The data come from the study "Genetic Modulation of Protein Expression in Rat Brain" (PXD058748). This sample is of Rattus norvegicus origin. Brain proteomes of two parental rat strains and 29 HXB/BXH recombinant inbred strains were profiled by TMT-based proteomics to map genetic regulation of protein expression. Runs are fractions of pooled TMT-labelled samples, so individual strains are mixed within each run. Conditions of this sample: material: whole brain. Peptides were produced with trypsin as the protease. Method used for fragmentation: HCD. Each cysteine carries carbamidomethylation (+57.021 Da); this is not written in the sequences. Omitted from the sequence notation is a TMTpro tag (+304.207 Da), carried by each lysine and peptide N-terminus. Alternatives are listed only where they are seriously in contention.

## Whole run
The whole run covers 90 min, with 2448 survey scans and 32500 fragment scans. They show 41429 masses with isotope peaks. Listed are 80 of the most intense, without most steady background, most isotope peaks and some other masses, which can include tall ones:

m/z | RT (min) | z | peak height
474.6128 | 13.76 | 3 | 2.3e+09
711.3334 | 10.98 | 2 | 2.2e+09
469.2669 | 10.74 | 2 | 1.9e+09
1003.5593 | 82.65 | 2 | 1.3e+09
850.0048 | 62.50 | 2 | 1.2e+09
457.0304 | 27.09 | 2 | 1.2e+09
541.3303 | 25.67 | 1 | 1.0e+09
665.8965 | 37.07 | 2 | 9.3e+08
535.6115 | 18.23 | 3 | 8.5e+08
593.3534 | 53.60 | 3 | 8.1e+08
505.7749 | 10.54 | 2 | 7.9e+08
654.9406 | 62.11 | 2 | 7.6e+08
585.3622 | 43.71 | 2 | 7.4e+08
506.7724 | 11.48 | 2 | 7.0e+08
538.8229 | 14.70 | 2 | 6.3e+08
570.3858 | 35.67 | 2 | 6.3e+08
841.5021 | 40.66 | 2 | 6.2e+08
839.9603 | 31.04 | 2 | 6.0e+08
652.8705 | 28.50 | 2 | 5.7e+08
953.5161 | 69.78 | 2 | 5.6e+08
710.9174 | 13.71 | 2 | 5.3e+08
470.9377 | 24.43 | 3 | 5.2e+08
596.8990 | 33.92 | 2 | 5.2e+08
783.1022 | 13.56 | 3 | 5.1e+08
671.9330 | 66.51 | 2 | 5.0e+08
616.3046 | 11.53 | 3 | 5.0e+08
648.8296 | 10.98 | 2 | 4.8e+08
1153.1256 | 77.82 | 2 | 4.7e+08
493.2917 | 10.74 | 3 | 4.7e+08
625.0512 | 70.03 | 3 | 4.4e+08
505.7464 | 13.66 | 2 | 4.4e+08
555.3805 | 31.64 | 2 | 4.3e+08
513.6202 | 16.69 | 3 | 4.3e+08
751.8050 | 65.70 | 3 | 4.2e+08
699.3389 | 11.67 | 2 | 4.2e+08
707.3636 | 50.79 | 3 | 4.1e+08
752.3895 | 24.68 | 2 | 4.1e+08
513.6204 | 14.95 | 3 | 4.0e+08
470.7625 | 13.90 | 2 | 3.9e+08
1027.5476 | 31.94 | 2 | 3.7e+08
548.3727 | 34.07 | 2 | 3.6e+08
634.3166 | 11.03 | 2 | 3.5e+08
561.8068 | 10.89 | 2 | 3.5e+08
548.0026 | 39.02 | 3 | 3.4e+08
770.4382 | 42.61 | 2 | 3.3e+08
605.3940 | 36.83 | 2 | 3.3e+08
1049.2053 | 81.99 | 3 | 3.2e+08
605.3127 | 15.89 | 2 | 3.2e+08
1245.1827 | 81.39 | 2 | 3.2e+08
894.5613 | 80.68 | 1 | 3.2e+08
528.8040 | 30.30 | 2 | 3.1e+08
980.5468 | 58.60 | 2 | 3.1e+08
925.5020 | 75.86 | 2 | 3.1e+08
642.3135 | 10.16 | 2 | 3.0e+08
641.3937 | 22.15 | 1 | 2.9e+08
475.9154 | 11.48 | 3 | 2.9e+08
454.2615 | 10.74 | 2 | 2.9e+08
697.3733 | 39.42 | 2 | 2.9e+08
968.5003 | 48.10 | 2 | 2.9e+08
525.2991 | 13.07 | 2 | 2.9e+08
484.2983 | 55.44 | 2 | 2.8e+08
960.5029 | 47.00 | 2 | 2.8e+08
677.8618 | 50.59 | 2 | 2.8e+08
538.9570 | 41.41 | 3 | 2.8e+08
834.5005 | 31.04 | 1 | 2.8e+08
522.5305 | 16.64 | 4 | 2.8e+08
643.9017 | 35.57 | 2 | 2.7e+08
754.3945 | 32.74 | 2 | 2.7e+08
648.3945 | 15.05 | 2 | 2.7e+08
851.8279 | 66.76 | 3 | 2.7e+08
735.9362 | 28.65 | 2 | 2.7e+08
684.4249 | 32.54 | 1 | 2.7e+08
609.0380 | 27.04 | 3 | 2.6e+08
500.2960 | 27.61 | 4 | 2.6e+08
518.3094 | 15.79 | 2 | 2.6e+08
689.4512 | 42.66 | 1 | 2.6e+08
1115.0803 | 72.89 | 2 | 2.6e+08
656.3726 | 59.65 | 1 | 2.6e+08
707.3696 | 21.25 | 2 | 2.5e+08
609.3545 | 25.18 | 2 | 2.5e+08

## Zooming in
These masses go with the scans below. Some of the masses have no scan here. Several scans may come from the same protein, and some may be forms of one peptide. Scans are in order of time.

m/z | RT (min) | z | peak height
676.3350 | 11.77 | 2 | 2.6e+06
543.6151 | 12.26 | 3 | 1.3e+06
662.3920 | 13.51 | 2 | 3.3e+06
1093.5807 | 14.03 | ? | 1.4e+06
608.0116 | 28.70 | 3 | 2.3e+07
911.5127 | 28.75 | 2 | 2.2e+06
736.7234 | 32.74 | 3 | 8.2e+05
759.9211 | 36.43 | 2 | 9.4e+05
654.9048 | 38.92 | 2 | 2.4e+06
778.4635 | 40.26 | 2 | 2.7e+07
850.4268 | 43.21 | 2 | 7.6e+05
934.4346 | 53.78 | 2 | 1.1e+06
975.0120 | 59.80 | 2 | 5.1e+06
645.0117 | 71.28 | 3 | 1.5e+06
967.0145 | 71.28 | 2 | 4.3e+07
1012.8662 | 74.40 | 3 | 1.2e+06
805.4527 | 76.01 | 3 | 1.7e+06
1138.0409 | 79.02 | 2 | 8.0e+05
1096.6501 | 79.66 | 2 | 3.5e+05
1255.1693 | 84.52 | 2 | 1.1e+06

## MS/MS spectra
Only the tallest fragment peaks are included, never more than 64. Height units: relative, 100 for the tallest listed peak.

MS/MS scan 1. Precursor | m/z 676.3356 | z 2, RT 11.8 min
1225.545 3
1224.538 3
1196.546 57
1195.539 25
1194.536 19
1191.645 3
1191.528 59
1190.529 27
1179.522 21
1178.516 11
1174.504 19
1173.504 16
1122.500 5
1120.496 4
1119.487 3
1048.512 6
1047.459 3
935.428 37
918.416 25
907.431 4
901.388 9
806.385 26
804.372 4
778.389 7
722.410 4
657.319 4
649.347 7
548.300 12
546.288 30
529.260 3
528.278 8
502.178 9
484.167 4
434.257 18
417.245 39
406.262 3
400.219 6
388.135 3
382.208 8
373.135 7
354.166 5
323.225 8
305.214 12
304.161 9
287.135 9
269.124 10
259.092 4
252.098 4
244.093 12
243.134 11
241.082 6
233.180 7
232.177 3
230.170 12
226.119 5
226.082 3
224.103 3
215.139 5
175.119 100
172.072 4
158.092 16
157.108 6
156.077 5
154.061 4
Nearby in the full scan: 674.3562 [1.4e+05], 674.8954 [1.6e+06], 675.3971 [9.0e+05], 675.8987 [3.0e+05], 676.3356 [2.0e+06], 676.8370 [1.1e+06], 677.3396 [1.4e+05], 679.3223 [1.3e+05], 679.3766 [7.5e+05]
What it could be: {"ENEEELER": "almost certain"}
Source protein: Phosphatidylinositol 4-kinase alpha (Pi4ka, O08662)
Marked peaks:
y1 175.119
y3 417.245
b5 935.428
y4 546.288
b4 806.385
y7 918.416
b1 434.257
y1-NH3 158.092
b2 548.300
internal-NE 244.093
cleaved tag 305.214
internal-EL 243.134
internal-NEEE 502.178
y7-NH3 901.388
y2-NH3 287.135
y2 304.161
y4-H2O 528.278
a3 649.347
internal-NEE 373.135
a4 778.389
b6 1048.512
y3-NH3 400.219
internal-EE-H2O 241.082
y1-H2O 157.108
internal-EL-CO 215.139
y6 804.372
a5 907.431
internal-EE 259.092
y5-H2O 657.319
a1 406.262
internal-NE-H2O 226.082
y4-NH3 529.260
internal-EEE 388.135

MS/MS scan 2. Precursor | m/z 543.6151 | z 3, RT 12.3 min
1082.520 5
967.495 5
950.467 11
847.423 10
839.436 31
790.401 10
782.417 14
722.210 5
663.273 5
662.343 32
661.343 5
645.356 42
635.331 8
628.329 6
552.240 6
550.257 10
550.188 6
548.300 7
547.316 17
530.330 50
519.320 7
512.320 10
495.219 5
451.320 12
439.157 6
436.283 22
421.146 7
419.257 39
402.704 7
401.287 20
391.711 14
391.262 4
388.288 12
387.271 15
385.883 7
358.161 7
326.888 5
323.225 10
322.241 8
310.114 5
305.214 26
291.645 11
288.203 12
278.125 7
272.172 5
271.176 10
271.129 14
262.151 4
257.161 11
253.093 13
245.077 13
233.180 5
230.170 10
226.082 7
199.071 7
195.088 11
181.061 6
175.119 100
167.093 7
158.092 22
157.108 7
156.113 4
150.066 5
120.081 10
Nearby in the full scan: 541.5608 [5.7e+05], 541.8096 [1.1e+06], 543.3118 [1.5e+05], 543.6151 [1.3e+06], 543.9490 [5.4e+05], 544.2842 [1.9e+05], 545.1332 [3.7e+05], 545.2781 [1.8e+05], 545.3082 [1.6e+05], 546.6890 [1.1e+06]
What it could be: {"NQDQGHDELLR": "almost certain"}
Source protein: Zinc finger FYVE domain-containing protein 26 (Zfyve26, D4A8G9)
Marked peaks:
y1 175.119
y4 530.330
y5 645.356
b1 419.257
b3 662.343
y7 839.436
cleaved tag 305.214
y1-NH3 158.092
y3 401.287
b2 547.316
y6 782.417
y6 2+ 391.711
internal-DE 245.077
internal-HD 253.093
y2 288.203
internal-GH 195.088
y8-NH3 950.467
b5 847.423
y4-H2O 512.320
b7 2+ 550.257
y2-NH3 271.176
b4 790.401
internal-GH-CO 167.093
a2 519.320
y1-H2O 157.108
internal-DEL 358.161
internal-GHDE 439.157
y5-NH3 628.329
y8 967.495
y9 1082.520
internal-GHD 310.114
internal-HDEL 495.219
a1 391.262

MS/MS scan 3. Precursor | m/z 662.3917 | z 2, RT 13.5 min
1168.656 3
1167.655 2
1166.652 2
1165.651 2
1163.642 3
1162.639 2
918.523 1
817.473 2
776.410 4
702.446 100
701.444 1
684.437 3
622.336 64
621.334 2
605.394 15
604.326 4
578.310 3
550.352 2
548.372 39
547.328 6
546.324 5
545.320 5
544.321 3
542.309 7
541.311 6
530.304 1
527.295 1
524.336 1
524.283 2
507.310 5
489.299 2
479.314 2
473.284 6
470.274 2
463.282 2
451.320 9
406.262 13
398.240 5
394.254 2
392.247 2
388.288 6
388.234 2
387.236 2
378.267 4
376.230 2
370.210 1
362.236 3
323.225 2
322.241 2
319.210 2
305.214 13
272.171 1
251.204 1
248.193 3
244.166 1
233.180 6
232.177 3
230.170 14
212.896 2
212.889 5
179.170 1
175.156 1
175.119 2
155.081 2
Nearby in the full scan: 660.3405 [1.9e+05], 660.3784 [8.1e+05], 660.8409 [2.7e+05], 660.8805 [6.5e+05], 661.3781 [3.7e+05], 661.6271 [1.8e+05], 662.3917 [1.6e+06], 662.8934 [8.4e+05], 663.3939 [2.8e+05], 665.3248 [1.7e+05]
What it could be: {"TTDPGPK": "almost certain"}
Source protein: SH3 and PX domain-containing protein 2B (Sh3pxd2b, M0RCP2)
Marked peaks:
y4 702.446
b3 622.336
y2 548.372
y3 605.394
b1 406.262
cleaved tag 305.214
y1 451.320
b2 507.310
b5 776.410
a1 378.267
b3-H2O 604.326
y4-H2O 684.437
internal-PG 155.081
a2 479.314
y5 817.473
b2-H2O 489.299
y6 918.523

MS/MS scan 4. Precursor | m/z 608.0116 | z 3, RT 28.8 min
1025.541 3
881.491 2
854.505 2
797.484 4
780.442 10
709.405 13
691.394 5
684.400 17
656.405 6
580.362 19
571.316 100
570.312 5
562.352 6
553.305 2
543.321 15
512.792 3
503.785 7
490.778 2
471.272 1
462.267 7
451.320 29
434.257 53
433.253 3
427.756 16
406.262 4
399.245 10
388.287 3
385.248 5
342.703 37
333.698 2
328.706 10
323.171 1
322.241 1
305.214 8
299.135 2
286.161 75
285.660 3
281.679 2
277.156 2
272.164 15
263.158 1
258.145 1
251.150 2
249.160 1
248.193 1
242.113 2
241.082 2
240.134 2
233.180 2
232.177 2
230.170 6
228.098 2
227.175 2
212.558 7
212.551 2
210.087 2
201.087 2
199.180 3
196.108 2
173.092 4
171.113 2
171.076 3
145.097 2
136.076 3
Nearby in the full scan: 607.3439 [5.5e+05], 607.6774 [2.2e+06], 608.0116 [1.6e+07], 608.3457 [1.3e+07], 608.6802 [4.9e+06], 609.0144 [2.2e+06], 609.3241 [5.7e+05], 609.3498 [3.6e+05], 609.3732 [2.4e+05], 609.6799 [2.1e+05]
What it could be: {"EHLLGSTAEEK": "almost certain"}
Source protein: Eukaryotic translation elongation factor 1 epsilon-1 (Eef1e1, A0A8I6AE61)
Marked peaks:
b2 571.316
b2 2+ 286.161
b1 434.257
b3 2+ 342.703
y1 451.320
y2 580.362
b3 684.400
b5 2+ 427.756
a2 543.321
y3 709.405
b4 2+ 399.245
y4 780.442
cleaved tag 305.214
b6-H2O 2+ 462.267
y2-H2O 562.352
a3 656.405
y3-H2O 691.394
internal-TA 173.092
b4 797.484
a1 406.262
y7 1025.541
b7-H2O 2+ 512.792
internal-LL-CO 199.180
y5 881.491
internal-HL 251.150
internal-TA-CO 145.097
b2-H2O 2+ 277.156
b3-H2O 2+ 333.698
internal-AE 201.087
b5 854.505
internal-LGS-H2O 240.134
internal-LG 171.113
y2-H2O 2+ 281.679
b2-H2O 553.305
internal-LL 227.175
b6 2+ 471.272
internal-LGS 258.145

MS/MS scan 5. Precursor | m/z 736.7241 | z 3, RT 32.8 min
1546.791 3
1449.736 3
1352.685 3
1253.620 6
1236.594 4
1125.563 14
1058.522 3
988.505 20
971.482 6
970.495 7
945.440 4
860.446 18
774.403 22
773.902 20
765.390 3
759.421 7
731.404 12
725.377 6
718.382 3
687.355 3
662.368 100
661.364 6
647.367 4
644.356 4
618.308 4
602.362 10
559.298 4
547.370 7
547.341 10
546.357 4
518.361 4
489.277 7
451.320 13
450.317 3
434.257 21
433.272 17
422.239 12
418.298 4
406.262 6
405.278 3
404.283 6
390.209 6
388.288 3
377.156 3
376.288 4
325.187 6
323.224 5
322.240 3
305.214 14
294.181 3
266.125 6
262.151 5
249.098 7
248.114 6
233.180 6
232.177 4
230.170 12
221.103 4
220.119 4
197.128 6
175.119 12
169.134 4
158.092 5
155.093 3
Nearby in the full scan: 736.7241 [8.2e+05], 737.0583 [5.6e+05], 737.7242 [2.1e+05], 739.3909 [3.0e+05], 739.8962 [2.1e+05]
What it could be: {"EIDPPVQHQEEIVQSR": "almost certain"}
Source protein: Extracellular matrix protein 1 (Ecm1, Q62894)
Marked peaks:
b3 662.368
y13 2+ isotope 774.403
b1 434.257
y8 988.505
y13 2+ 773.902
y7 860.446
y9 1125.563
cleaved tag 305.214
y1 175.119
y6 731.404
internal-PPVQ 422.239
y5 602.362
b2 547.341
b4 759.421
y4 489.277
y8-H2O 970.495
y12 2+ 725.377
y8-NH3 971.482
a1 406.262
internal-QH 266.125
y3 390.209
y10 1253.620
internal-PVQ 325.187
internal-PV 197.128
y1-NH3 158.092
y2 262.151
y10-NH3 1236.594
y10-H2O 2+ 618.308
b3-H2O 644.356
internal-PV-CO 169.134
internal-PPVQH 559.298
internal-PPV 294.181
y11 1352.685
y13 1546.791
y12 1449.736
internal-PPVQHQ 687.355
y13-NH3 2+ 765.390

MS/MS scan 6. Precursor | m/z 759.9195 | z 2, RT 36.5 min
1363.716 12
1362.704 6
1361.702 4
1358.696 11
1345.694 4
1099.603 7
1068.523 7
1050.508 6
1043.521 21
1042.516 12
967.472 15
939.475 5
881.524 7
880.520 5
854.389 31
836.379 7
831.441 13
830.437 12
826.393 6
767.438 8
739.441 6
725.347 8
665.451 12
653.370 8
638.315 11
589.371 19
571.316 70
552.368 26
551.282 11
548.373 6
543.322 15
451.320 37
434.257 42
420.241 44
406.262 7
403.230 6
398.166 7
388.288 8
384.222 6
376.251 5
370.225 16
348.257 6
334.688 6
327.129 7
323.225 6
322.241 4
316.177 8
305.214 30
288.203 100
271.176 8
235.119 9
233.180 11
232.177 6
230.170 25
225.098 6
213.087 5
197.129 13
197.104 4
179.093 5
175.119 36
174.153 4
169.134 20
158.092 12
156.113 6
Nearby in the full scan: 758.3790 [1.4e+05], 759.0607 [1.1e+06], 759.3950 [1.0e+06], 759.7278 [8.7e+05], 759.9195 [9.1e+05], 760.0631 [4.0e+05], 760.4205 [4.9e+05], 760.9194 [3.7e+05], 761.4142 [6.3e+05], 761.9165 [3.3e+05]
What it could be: {"DMSSELTK": "almost certain"}
Source protein: Engulfment and cell motility 2 (Elmo2, A0A8I6G6K9)
Marked peaks:
b1 420.241
y1 451.320
b5 854.389
cleaved tag 305.214
y2 552.368
b6 967.472
y3 665.451
b3 638.315
b2 551.282
b4 725.347
y7 1099.603
b5-H2O 836.379
y5 881.524
b7 1068.523
a5 826.393
b7-H2O 1050.508
a6 939.475
Likely interfering peptide: EHPVIESHPDNALEDLR (3+), giving y1 175.119, y2 288.203, y3 403.230, b2 571.316, b4 767.438, y7 830.437, b5 880.520, y9 1042.516

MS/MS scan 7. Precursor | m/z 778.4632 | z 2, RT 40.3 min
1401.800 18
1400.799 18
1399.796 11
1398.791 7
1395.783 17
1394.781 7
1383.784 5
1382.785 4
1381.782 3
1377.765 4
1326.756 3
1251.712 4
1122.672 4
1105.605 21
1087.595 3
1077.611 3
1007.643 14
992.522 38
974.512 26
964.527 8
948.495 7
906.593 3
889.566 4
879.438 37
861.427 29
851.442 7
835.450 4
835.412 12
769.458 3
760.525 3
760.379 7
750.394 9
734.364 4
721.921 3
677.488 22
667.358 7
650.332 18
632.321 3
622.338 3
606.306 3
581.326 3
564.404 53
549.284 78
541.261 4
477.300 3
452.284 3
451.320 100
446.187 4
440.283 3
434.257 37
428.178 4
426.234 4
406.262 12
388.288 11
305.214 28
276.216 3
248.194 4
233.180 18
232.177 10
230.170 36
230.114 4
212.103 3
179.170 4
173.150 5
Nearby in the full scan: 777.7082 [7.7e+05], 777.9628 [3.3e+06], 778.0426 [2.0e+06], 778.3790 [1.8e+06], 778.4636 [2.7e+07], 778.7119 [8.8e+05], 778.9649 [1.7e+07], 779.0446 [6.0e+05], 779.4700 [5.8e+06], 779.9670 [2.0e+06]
What it could be: {"EDTQTLLK": "almost certain"}
Source protein: Eukaryotic translation elongation factor 1 epsilon-1 (Eef1e1, A0A8I6AE61)
Marked peaks:
y1 451.320
b2 549.284
y2 564.404
b6 992.522
b5 879.438
b1 434.257
b5-H2O 861.427
cleaved tag 305.214
b6-H2O 974.512
y3 677.488
b7 1105.605
b3 650.332
y6 1007.643
a1 406.262
a6 964.527
a5 851.442
b4-H2O 760.379
y7 1122.672
y5-NH3 889.566
internal-DTQT 446.187
internal-TQ 230.114
a3 622.338
b3-H2O 632.321
y5 906.593
a7 1077.611
internal-TQ-H2O 212.103
y4-H2O 760.525
precursor-H2O 2+ 769.458
b7-H2O 1087.595

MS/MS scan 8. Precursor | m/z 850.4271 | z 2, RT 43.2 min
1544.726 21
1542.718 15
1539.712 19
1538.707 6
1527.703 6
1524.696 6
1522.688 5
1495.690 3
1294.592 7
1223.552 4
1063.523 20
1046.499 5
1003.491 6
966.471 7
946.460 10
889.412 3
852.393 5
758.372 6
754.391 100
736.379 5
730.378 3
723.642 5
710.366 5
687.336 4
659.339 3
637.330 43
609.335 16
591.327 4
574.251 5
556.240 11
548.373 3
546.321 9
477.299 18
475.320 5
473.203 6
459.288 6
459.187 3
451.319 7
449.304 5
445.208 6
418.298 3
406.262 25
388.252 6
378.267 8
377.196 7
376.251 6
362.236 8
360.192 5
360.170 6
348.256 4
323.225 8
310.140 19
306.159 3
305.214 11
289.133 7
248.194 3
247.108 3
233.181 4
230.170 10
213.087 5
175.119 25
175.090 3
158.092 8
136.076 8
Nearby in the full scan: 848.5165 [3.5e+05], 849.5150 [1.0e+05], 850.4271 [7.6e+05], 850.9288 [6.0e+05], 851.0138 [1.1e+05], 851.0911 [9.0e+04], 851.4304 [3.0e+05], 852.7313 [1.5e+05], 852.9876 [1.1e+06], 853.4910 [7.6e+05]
What it could be: {"TACPPDYTLAMR": "almost certain"}
Source protein: Neuroligin-1 (Nlgn1, Q62765)
Marked peaks:
y6 754.391
b3 637.330
b1 406.262
y1 175.119
y9 1063.523
internal-PPD 310.140
b2 477.299
a3 609.335
cleaved tag 305.214
b6 946.460
imm. Y 136.076
y1-NH3 158.092
a1 378.267
y2-NH3 289.133
y11 1294.592
y3 377.196
y8 966.471
y3-NH3 360.170
internal-PPDY 473.203
b2-H2O 459.288
internal-PPDYT 574.251
a2 449.304
y9-NH3 1046.499
internal-PD 213.087
y7-NH3 852.393
y6-H2O 736.379
y5 591.327
y10 1223.552
internal-PPDYTL 687.336
y2 306.159

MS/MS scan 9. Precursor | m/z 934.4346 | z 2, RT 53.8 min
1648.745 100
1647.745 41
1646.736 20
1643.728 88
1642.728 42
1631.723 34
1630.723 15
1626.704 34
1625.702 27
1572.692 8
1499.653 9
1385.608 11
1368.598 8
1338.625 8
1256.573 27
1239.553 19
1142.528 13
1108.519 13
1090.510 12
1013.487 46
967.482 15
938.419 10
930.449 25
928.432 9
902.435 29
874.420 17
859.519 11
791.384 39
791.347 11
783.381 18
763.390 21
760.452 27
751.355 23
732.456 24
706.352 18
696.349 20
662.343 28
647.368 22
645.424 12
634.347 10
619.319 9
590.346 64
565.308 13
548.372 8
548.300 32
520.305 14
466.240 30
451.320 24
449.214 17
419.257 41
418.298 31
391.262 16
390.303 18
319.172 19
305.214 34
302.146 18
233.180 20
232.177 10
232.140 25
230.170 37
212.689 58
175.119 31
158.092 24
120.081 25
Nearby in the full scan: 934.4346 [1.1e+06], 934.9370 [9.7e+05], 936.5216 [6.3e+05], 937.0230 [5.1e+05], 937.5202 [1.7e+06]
What it could be: {"NENEM[+15.9949]FSMVFSGR": "almost certain"}
Source protein: V-type proton ATPase 116 kDa subunit a 1 (Atp6v0a1, P25286)
Marked peaks:
y9-CH4SO 1013.487
b1 419.257
b4 791.384
cleaved tag 305.214
b2 548.300
y1 175.119
y4 466.240
precursor-CH4SO 2+ 902.435
b3 662.343
y11-CH4SO 1256.573
y2 232.140
imm. F 120.081
y8 930.449
y1-NH3 158.092
a4 763.390
y6 696.349
y3 319.172
y3-NH3 302.146
y7 783.381
b5-CH4SO 874.420
y4-NH3 449.214
a1 391.262
a2 520.305
y5 565.308
y10-CH4SO 1142.528
b7-CH4SO 1108.519
b9-NH3 1385.608
a3 634.347
b5 938.419
b9-CH4SO 1338.625

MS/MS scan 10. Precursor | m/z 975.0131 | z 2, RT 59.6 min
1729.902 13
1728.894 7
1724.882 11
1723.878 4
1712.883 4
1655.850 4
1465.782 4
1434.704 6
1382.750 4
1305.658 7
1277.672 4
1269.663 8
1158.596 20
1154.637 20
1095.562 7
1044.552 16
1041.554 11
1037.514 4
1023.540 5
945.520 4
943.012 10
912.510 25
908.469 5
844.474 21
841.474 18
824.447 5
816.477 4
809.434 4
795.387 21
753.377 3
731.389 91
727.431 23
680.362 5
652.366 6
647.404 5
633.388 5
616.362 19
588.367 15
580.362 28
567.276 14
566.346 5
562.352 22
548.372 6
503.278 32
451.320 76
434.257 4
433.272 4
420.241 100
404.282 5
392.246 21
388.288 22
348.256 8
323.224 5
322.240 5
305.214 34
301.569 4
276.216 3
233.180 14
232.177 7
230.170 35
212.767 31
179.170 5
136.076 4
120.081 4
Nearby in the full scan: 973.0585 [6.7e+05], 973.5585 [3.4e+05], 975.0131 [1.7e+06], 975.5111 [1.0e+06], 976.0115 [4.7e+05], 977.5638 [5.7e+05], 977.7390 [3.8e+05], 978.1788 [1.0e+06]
What it could be: {"DM[+15.9949]IDLEANFEK": "almost certain"}
Source protein: V-type proton ATPase 116 kDa subunit a 1 (Atp6v0a1, P25286)
Marked peaks:
b1 420.241
b4-CH4SO 731.389
y1 451.320
cleaved tag 305.214
b2-CH4SO 503.278
y2 580.362
y5 912.510
y3 727.431
y2-H2O 562.352
b4 795.387
a1 392.246
b5-CH4SO 844.474
b8-CH4SO 1158.596
y7 1154.637
b3-CH4SO 616.362
y4 841.474
b7-CH4SO 1044.552
b2 567.276
y6 1041.554
precursor-CH4SO 2+ 943.012
y8 1269.663
b9-CH4SO 1305.658
a3 652.366
b10-CH4SO 1434.704
y4-NH3 824.447
y6-H2O 1023.540
b5 908.469
b3 680.362
imm. F 120.081
b6 1037.514
y10-CH4SO 1465.782
y9 1382.750

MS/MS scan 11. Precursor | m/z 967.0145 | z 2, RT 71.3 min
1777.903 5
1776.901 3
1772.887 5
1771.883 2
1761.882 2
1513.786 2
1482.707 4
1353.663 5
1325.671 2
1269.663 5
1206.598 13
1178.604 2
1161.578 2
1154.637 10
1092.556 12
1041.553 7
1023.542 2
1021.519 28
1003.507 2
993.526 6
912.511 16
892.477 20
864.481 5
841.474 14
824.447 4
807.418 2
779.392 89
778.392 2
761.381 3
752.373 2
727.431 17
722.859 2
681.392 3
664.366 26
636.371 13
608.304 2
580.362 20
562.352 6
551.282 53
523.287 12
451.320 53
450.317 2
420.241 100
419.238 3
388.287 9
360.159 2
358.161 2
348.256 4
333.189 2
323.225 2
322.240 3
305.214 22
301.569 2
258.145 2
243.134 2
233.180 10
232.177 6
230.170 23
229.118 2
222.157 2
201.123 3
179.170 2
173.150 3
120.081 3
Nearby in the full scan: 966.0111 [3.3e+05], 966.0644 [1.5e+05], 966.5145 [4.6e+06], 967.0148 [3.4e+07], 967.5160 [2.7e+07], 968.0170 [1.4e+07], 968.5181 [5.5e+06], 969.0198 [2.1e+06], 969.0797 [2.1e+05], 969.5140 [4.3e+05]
Compared with scan 10, this peptide measures about 16.00 Da lighter. The peaks in common include scan 10's y1, y2, y3, y4, y5, y6, y7 and y8. Shifted by that mass: that scan's b2 to 551.282, b3 to 664.366, b4 to 779.392, b5 to 892.477, b6 to 1021.519.
What it could be: {"DMIDLEANFEK": "almost certain"}
Source protein: V-type proton ATPase 116 kDa subunit a 1 (Atp6v0a1, P25286)
Marked peaks:
b1 420.241
b4 779.392
b2 551.282
y1 451.320
b6 1021.519
b3 664.366
cleaved tag 305.214
b5 892.477
y2 580.362
y3 727.431
y5 912.511
y4 841.474
a3 636.371
b8 1206.598
b7 1092.556
a2 523.287
y7 1154.637
y6 1041.553
y2-H2O 562.352
a6 993.526
a5 864.481
y8 1269.663
b9 1353.663
y4-NH3 824.447
b10 1482.707
internal-ID-CO 201.123
imm. F 120.081
b4-H2O 761.381
internal-MID 360.159
y6-H2O 1023.542
y10 1513.786
b6-H2O 1003.507
a9 1325.671
internal-ID 229.118
a8 1178.604
internal-DLE 358.161
internal-LE 243.134

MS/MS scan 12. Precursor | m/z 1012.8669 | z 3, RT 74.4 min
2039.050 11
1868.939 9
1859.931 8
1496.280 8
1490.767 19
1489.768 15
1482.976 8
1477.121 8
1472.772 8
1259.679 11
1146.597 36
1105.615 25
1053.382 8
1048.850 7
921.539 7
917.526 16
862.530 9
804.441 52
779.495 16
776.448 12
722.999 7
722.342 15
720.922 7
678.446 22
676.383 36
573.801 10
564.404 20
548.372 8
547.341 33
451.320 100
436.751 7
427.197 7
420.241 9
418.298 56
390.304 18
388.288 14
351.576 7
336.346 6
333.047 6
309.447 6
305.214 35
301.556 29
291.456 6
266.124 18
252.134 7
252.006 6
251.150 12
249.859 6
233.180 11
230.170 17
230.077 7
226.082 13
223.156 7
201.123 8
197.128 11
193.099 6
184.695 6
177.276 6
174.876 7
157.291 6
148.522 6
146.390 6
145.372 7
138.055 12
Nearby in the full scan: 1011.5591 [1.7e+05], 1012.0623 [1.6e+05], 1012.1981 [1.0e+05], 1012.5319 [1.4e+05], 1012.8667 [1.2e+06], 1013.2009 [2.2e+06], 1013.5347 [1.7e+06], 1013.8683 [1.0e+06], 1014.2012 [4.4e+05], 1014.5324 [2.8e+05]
What it could be: {"LEEQLNDLTELHQNEM[+15.9949]TNLK": "almost certain"}
Source protein: Transmembrane and coiled-coil domain family 2 (Tmcc2, D3ZE26)
Marked peaks:
y1 451.320
b1 418.298
b4 804.441
b3 676.383
b7 1146.597
cleaved tag 305.214
b2 547.341
y7-CH4SO 1105.615
y3 678.446
y2 564.404
b10 isotope 1490.767
a1 390.304
internal-HQ 266.124
y4 779.495
b5 917.526
b10 1489.768
a4 776.448
internal-LH 251.150
b8 1259.679
y5-CH4SO 862.530
internal-LH-CO 223.156
internal-ND 230.077

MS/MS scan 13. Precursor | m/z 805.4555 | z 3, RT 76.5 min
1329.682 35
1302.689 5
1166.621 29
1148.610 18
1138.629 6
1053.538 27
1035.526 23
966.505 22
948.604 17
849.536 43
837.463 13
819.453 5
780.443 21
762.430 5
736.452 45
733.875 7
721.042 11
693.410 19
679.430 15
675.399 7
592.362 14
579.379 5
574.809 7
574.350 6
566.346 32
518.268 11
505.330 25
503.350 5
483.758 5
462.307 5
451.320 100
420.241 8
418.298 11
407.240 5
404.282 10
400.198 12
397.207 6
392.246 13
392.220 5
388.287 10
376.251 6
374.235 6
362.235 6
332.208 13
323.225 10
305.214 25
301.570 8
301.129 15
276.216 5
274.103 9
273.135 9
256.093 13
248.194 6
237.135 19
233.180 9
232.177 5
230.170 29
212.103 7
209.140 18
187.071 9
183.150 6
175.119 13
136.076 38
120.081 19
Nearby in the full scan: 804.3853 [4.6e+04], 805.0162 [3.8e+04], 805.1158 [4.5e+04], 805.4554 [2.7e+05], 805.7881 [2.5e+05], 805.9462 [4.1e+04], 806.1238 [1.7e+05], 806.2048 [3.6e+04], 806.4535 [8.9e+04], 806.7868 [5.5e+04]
What it could be: {"SLSTSGESLYHVLGLDK": "almost certain"}
Source protein: DnaJ homolog subfamily C member 5 (Dnajc5, P60905)
Marked peaks:
y1 451.320
y4 736.452
y5 849.536
imm. Y 136.076
b10 1329.682
y2 566.346
b9 1166.621
b8 1053.538
b2 505.330
cleaved tag 305.214
b8-H2O 1035.526
b7 966.505
b5 780.443
b4 693.410
internal-HV 237.135
internal-HV-CO 209.140
b9-H2O 1148.610
y6 948.604
y3 679.430
internal-YH 301.129
b3 592.362
internal-SGE-H2O 256.093
b1 392.246
b6 837.463
internal-YHV 400.198
internal-GE 187.071
internal-YH-CO 273.135
internal-SGE 274.103
b4-H2O 675.399
b11 2+ 733.875
a9 1138.629
b3-H2O 574.350
b6-H2O 819.453
b5-H2O 762.430
internal-HVLG 407.240

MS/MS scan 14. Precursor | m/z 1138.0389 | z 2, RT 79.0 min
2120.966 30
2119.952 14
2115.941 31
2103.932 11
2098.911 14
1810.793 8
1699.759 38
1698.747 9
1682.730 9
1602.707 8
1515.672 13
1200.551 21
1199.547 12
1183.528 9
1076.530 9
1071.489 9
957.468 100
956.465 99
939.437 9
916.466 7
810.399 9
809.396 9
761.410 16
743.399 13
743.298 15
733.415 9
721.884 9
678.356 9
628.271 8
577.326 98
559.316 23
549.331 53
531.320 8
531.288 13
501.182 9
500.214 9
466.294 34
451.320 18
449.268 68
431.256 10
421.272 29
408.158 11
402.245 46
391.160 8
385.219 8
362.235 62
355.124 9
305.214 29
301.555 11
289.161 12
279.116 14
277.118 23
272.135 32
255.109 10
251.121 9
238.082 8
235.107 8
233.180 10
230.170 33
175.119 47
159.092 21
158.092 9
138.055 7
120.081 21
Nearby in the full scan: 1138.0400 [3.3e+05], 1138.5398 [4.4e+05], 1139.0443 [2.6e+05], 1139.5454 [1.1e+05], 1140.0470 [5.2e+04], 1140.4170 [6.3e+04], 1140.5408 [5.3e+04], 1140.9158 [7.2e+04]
What it could be: {"GSQPSWEQDFMFEINR": "almost certain"}
Source protein: Protein unc-13 homolog A (Unc13a, Q62768)
Marked peaks:
y7 isotope 957.468
y7 956.465
b3 577.326
b2 449.268
b1 362.235
a3 549.331
y1 175.119
y3 402.245
y2-NH3 272.135
a2 421.272
cleaved tag 305.214
internal-FE 277.118
b3-H2O 559.316
imm. W 159.092
imm. F 120.081
b5 761.410
internal-PSWEQD 743.298
internal-FM 279.116
b5-H2O 743.399
y4 531.288
y9 1199.547
y2 289.161
internal-MFE 408.158
b2-H2O 431.256
internal-PSWE 500.214
internal-FM-CO 251.121
y5 678.356
y7-NH3 939.437
a5 733.415
y6 isotope 810.399
y13 1698.747
y8 1071.489
b7 1076.530
y6 809.396
y1-NH3 158.092
internal-QDF 391.160
y3-NH3 385.219
internal-PSWEQ 628.271

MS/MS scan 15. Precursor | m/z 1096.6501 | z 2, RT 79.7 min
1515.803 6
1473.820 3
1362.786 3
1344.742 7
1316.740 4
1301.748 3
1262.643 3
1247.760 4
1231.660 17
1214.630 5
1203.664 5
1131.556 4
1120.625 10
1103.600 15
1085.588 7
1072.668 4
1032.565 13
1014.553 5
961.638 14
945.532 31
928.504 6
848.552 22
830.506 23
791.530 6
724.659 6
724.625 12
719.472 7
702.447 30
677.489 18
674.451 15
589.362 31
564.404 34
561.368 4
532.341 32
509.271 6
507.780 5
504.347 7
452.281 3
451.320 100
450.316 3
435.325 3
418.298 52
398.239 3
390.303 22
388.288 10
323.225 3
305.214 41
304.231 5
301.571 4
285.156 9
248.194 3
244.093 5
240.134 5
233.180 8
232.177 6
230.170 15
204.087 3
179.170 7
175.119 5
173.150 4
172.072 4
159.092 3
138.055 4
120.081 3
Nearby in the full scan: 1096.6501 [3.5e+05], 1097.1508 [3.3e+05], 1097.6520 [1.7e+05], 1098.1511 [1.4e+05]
What it could be: {"LNGLQDSAQLGNLLK": "almost certain"}
Source protein: Protein phosphatase 1 regulatory subunit 37 (Ppp1r37, B2RYF1)
Marked peaks:
y1 451.320
b1 418.298
cleaved tag 305.214
y2 564.404
b2 532.341
b6 945.532
b3 589.362
b4 702.447
b5 830.506
y5 848.552
a1 390.303
y3 677.489
b9 1231.660
a4 674.451
b8 1103.600
y6 961.638
b7 1032.565
internal-NGL 285.156
a2 504.347
b10 1344.742
b8-H2O 1085.588
y4 791.530
b12 1515.803
b6-NH3 928.504
b9-NH3 1214.630
b7-H2O 1014.553
a9 1203.664
internal-QD 244.093
internal-NG 172.072
y9 1247.760
a3 561.368
y7-NH3 1072.668
a10 1316.740
internal-LGNL 398.239
y11-NH3 1473.820
y10 1362.786

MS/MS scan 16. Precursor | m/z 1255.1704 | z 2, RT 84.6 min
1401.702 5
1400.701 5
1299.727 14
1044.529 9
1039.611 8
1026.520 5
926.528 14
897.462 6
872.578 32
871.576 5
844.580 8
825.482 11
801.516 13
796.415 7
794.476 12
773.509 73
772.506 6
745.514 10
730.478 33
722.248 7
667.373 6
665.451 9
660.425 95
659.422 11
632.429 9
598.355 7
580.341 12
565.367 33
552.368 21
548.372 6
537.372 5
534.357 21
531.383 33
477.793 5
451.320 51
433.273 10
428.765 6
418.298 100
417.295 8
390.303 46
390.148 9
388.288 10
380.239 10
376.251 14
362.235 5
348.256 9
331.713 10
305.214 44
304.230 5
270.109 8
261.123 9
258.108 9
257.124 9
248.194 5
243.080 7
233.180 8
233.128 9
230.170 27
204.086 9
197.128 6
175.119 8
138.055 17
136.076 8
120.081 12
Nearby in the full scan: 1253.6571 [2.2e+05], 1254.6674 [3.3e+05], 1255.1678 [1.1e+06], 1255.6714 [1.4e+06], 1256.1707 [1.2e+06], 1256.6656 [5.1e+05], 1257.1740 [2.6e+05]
What it could be: {"AGFSETFLNEMIAPVM[+15.9949]K": "almost certain"}
Source protein: Prenylcysteine oxidase 1 (Pcyox1, Q99ML5)
Marked peaks:
y1 451.320
cleaved tag 305.214
y4-CH4SO 730.478
y2-CH4SO 534.357
b1 376.251
y5-CH4SO 801.516
b3 580.341
y4 794.476
imm. F 120.081
b2 433.273
a1 348.256
b7 1044.529
b5 796.415
y2 598.355
b4 667.373
b6 897.462
b10 isotope 1401.702
b10 1400.701
b7-H2O 1026.520

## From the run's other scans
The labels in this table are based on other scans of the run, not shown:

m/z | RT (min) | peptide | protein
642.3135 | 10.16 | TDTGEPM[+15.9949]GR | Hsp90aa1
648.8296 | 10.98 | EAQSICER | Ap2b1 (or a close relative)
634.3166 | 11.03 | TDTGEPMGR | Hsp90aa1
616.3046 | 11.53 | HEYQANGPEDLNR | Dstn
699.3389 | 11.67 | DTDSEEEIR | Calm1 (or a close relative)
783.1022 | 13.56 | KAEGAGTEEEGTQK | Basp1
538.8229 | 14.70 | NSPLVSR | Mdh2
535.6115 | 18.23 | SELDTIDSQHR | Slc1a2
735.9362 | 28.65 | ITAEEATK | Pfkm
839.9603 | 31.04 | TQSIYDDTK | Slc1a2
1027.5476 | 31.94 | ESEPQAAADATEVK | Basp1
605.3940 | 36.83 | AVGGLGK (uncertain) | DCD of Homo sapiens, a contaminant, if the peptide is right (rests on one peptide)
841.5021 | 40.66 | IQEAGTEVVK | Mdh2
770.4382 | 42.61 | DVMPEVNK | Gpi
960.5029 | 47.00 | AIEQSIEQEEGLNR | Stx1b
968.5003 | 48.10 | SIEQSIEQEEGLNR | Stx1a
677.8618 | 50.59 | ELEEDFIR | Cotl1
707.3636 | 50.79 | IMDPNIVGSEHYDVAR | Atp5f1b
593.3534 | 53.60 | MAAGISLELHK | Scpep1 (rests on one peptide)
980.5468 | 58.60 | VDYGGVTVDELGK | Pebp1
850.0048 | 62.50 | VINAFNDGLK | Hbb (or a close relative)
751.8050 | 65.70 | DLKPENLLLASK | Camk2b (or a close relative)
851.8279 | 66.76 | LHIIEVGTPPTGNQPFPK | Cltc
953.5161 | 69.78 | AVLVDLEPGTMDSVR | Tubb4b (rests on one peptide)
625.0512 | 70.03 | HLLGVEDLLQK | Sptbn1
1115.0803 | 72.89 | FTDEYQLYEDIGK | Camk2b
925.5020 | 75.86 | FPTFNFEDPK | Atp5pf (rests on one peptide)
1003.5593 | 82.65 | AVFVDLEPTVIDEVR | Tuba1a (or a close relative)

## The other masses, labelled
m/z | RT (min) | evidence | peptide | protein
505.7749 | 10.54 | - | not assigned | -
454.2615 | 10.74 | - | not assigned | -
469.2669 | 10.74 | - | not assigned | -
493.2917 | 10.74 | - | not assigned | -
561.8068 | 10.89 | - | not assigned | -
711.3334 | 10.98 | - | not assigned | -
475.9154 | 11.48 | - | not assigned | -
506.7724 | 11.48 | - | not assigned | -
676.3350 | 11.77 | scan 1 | ENEEELER | Pi4ka
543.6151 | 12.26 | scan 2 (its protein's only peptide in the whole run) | NQDQGHDELLR | Zfyve26 (rests on one peptide)
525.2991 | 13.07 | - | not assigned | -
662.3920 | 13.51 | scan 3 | TTDPGPK | Sh3pxd2b
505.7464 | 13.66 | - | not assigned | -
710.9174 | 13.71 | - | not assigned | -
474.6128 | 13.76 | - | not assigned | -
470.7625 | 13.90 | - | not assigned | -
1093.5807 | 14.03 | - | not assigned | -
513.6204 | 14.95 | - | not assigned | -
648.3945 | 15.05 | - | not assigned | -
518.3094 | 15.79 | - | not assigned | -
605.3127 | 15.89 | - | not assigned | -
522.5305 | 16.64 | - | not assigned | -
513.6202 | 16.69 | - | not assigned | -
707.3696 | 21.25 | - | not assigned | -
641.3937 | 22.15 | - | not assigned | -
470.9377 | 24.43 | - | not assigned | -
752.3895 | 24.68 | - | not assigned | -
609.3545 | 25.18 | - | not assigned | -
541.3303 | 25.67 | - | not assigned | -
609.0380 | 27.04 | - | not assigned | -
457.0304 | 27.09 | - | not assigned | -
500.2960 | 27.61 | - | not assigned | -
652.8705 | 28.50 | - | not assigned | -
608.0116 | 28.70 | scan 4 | EHLLGSTAEEK | Eef1e1
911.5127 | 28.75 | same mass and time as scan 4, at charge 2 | EHLLGSTAEEK | Eef1e1
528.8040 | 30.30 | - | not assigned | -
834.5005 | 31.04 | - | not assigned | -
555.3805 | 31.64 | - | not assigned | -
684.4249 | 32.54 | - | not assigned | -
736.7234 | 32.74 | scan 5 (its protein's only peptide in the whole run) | EIDPPVQHQEEIVQSR | Ecm1 (rests on one peptide)
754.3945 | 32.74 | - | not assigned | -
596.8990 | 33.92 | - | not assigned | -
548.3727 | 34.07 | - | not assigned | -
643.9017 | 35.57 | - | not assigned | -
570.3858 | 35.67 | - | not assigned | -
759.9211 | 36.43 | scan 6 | DMSSELTK | Elmo2
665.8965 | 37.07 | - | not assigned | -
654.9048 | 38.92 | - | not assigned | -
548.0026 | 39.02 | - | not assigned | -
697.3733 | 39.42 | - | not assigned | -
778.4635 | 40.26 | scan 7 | EDTQTLLK | Eef1e1
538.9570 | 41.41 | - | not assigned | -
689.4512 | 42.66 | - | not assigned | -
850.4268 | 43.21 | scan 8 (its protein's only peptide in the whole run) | TACPPDYTLAMR | Nlgn1 (rests on one peptide)
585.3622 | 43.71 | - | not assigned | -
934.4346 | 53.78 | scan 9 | NENEM[+15.9949]FSMVFSGR | Atp6v0a1
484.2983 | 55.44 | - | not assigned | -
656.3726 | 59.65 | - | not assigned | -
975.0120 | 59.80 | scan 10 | DM[+15.9949]IDLEANFEK | Atp6v0a1
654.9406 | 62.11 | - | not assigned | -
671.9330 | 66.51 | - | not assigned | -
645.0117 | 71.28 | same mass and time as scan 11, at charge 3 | DMIDLEANFEK | Atp6v0a1
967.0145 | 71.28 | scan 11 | DMIDLEANFEK | Atp6v0a1
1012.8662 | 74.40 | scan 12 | LEEQLNDLTELHQNEM[+15.9949]TNLK | Tmcc2
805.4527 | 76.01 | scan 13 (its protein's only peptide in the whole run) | SLSTSGESLYHVLGLDK | Dnajc5 (rests on one peptide)
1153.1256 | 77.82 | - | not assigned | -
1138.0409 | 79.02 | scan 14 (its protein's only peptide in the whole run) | GSQPSWEQDFMFEINR | Unc13a (rests on one peptide)
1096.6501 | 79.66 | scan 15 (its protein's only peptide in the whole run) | LNGLQDSAQLGNLLK | Ppp1r37 (rests on one peptide)
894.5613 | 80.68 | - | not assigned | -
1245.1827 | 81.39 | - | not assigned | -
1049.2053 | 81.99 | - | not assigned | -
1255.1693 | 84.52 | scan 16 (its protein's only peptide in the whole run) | AGFSETFLNEMIAPVM[+15.9949]K | Pcyox1 (rests on one peptide)

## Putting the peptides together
- Scans 4 and 7: 2 peptides of Eukaryotic translation elongation factor 1 epsilon-1 (Eef1e1, A0A8I6AE61). These scans cover residues 58-68 and 89-96 of its 174 residues.
- Scans 9, 10 and 11: 2 peptides of V-type proton ATPase 116 kDa subunit a 1 (Atp6v0a1, P25286). These scans cover residues 93-103 and 435-447 of its 838 residues.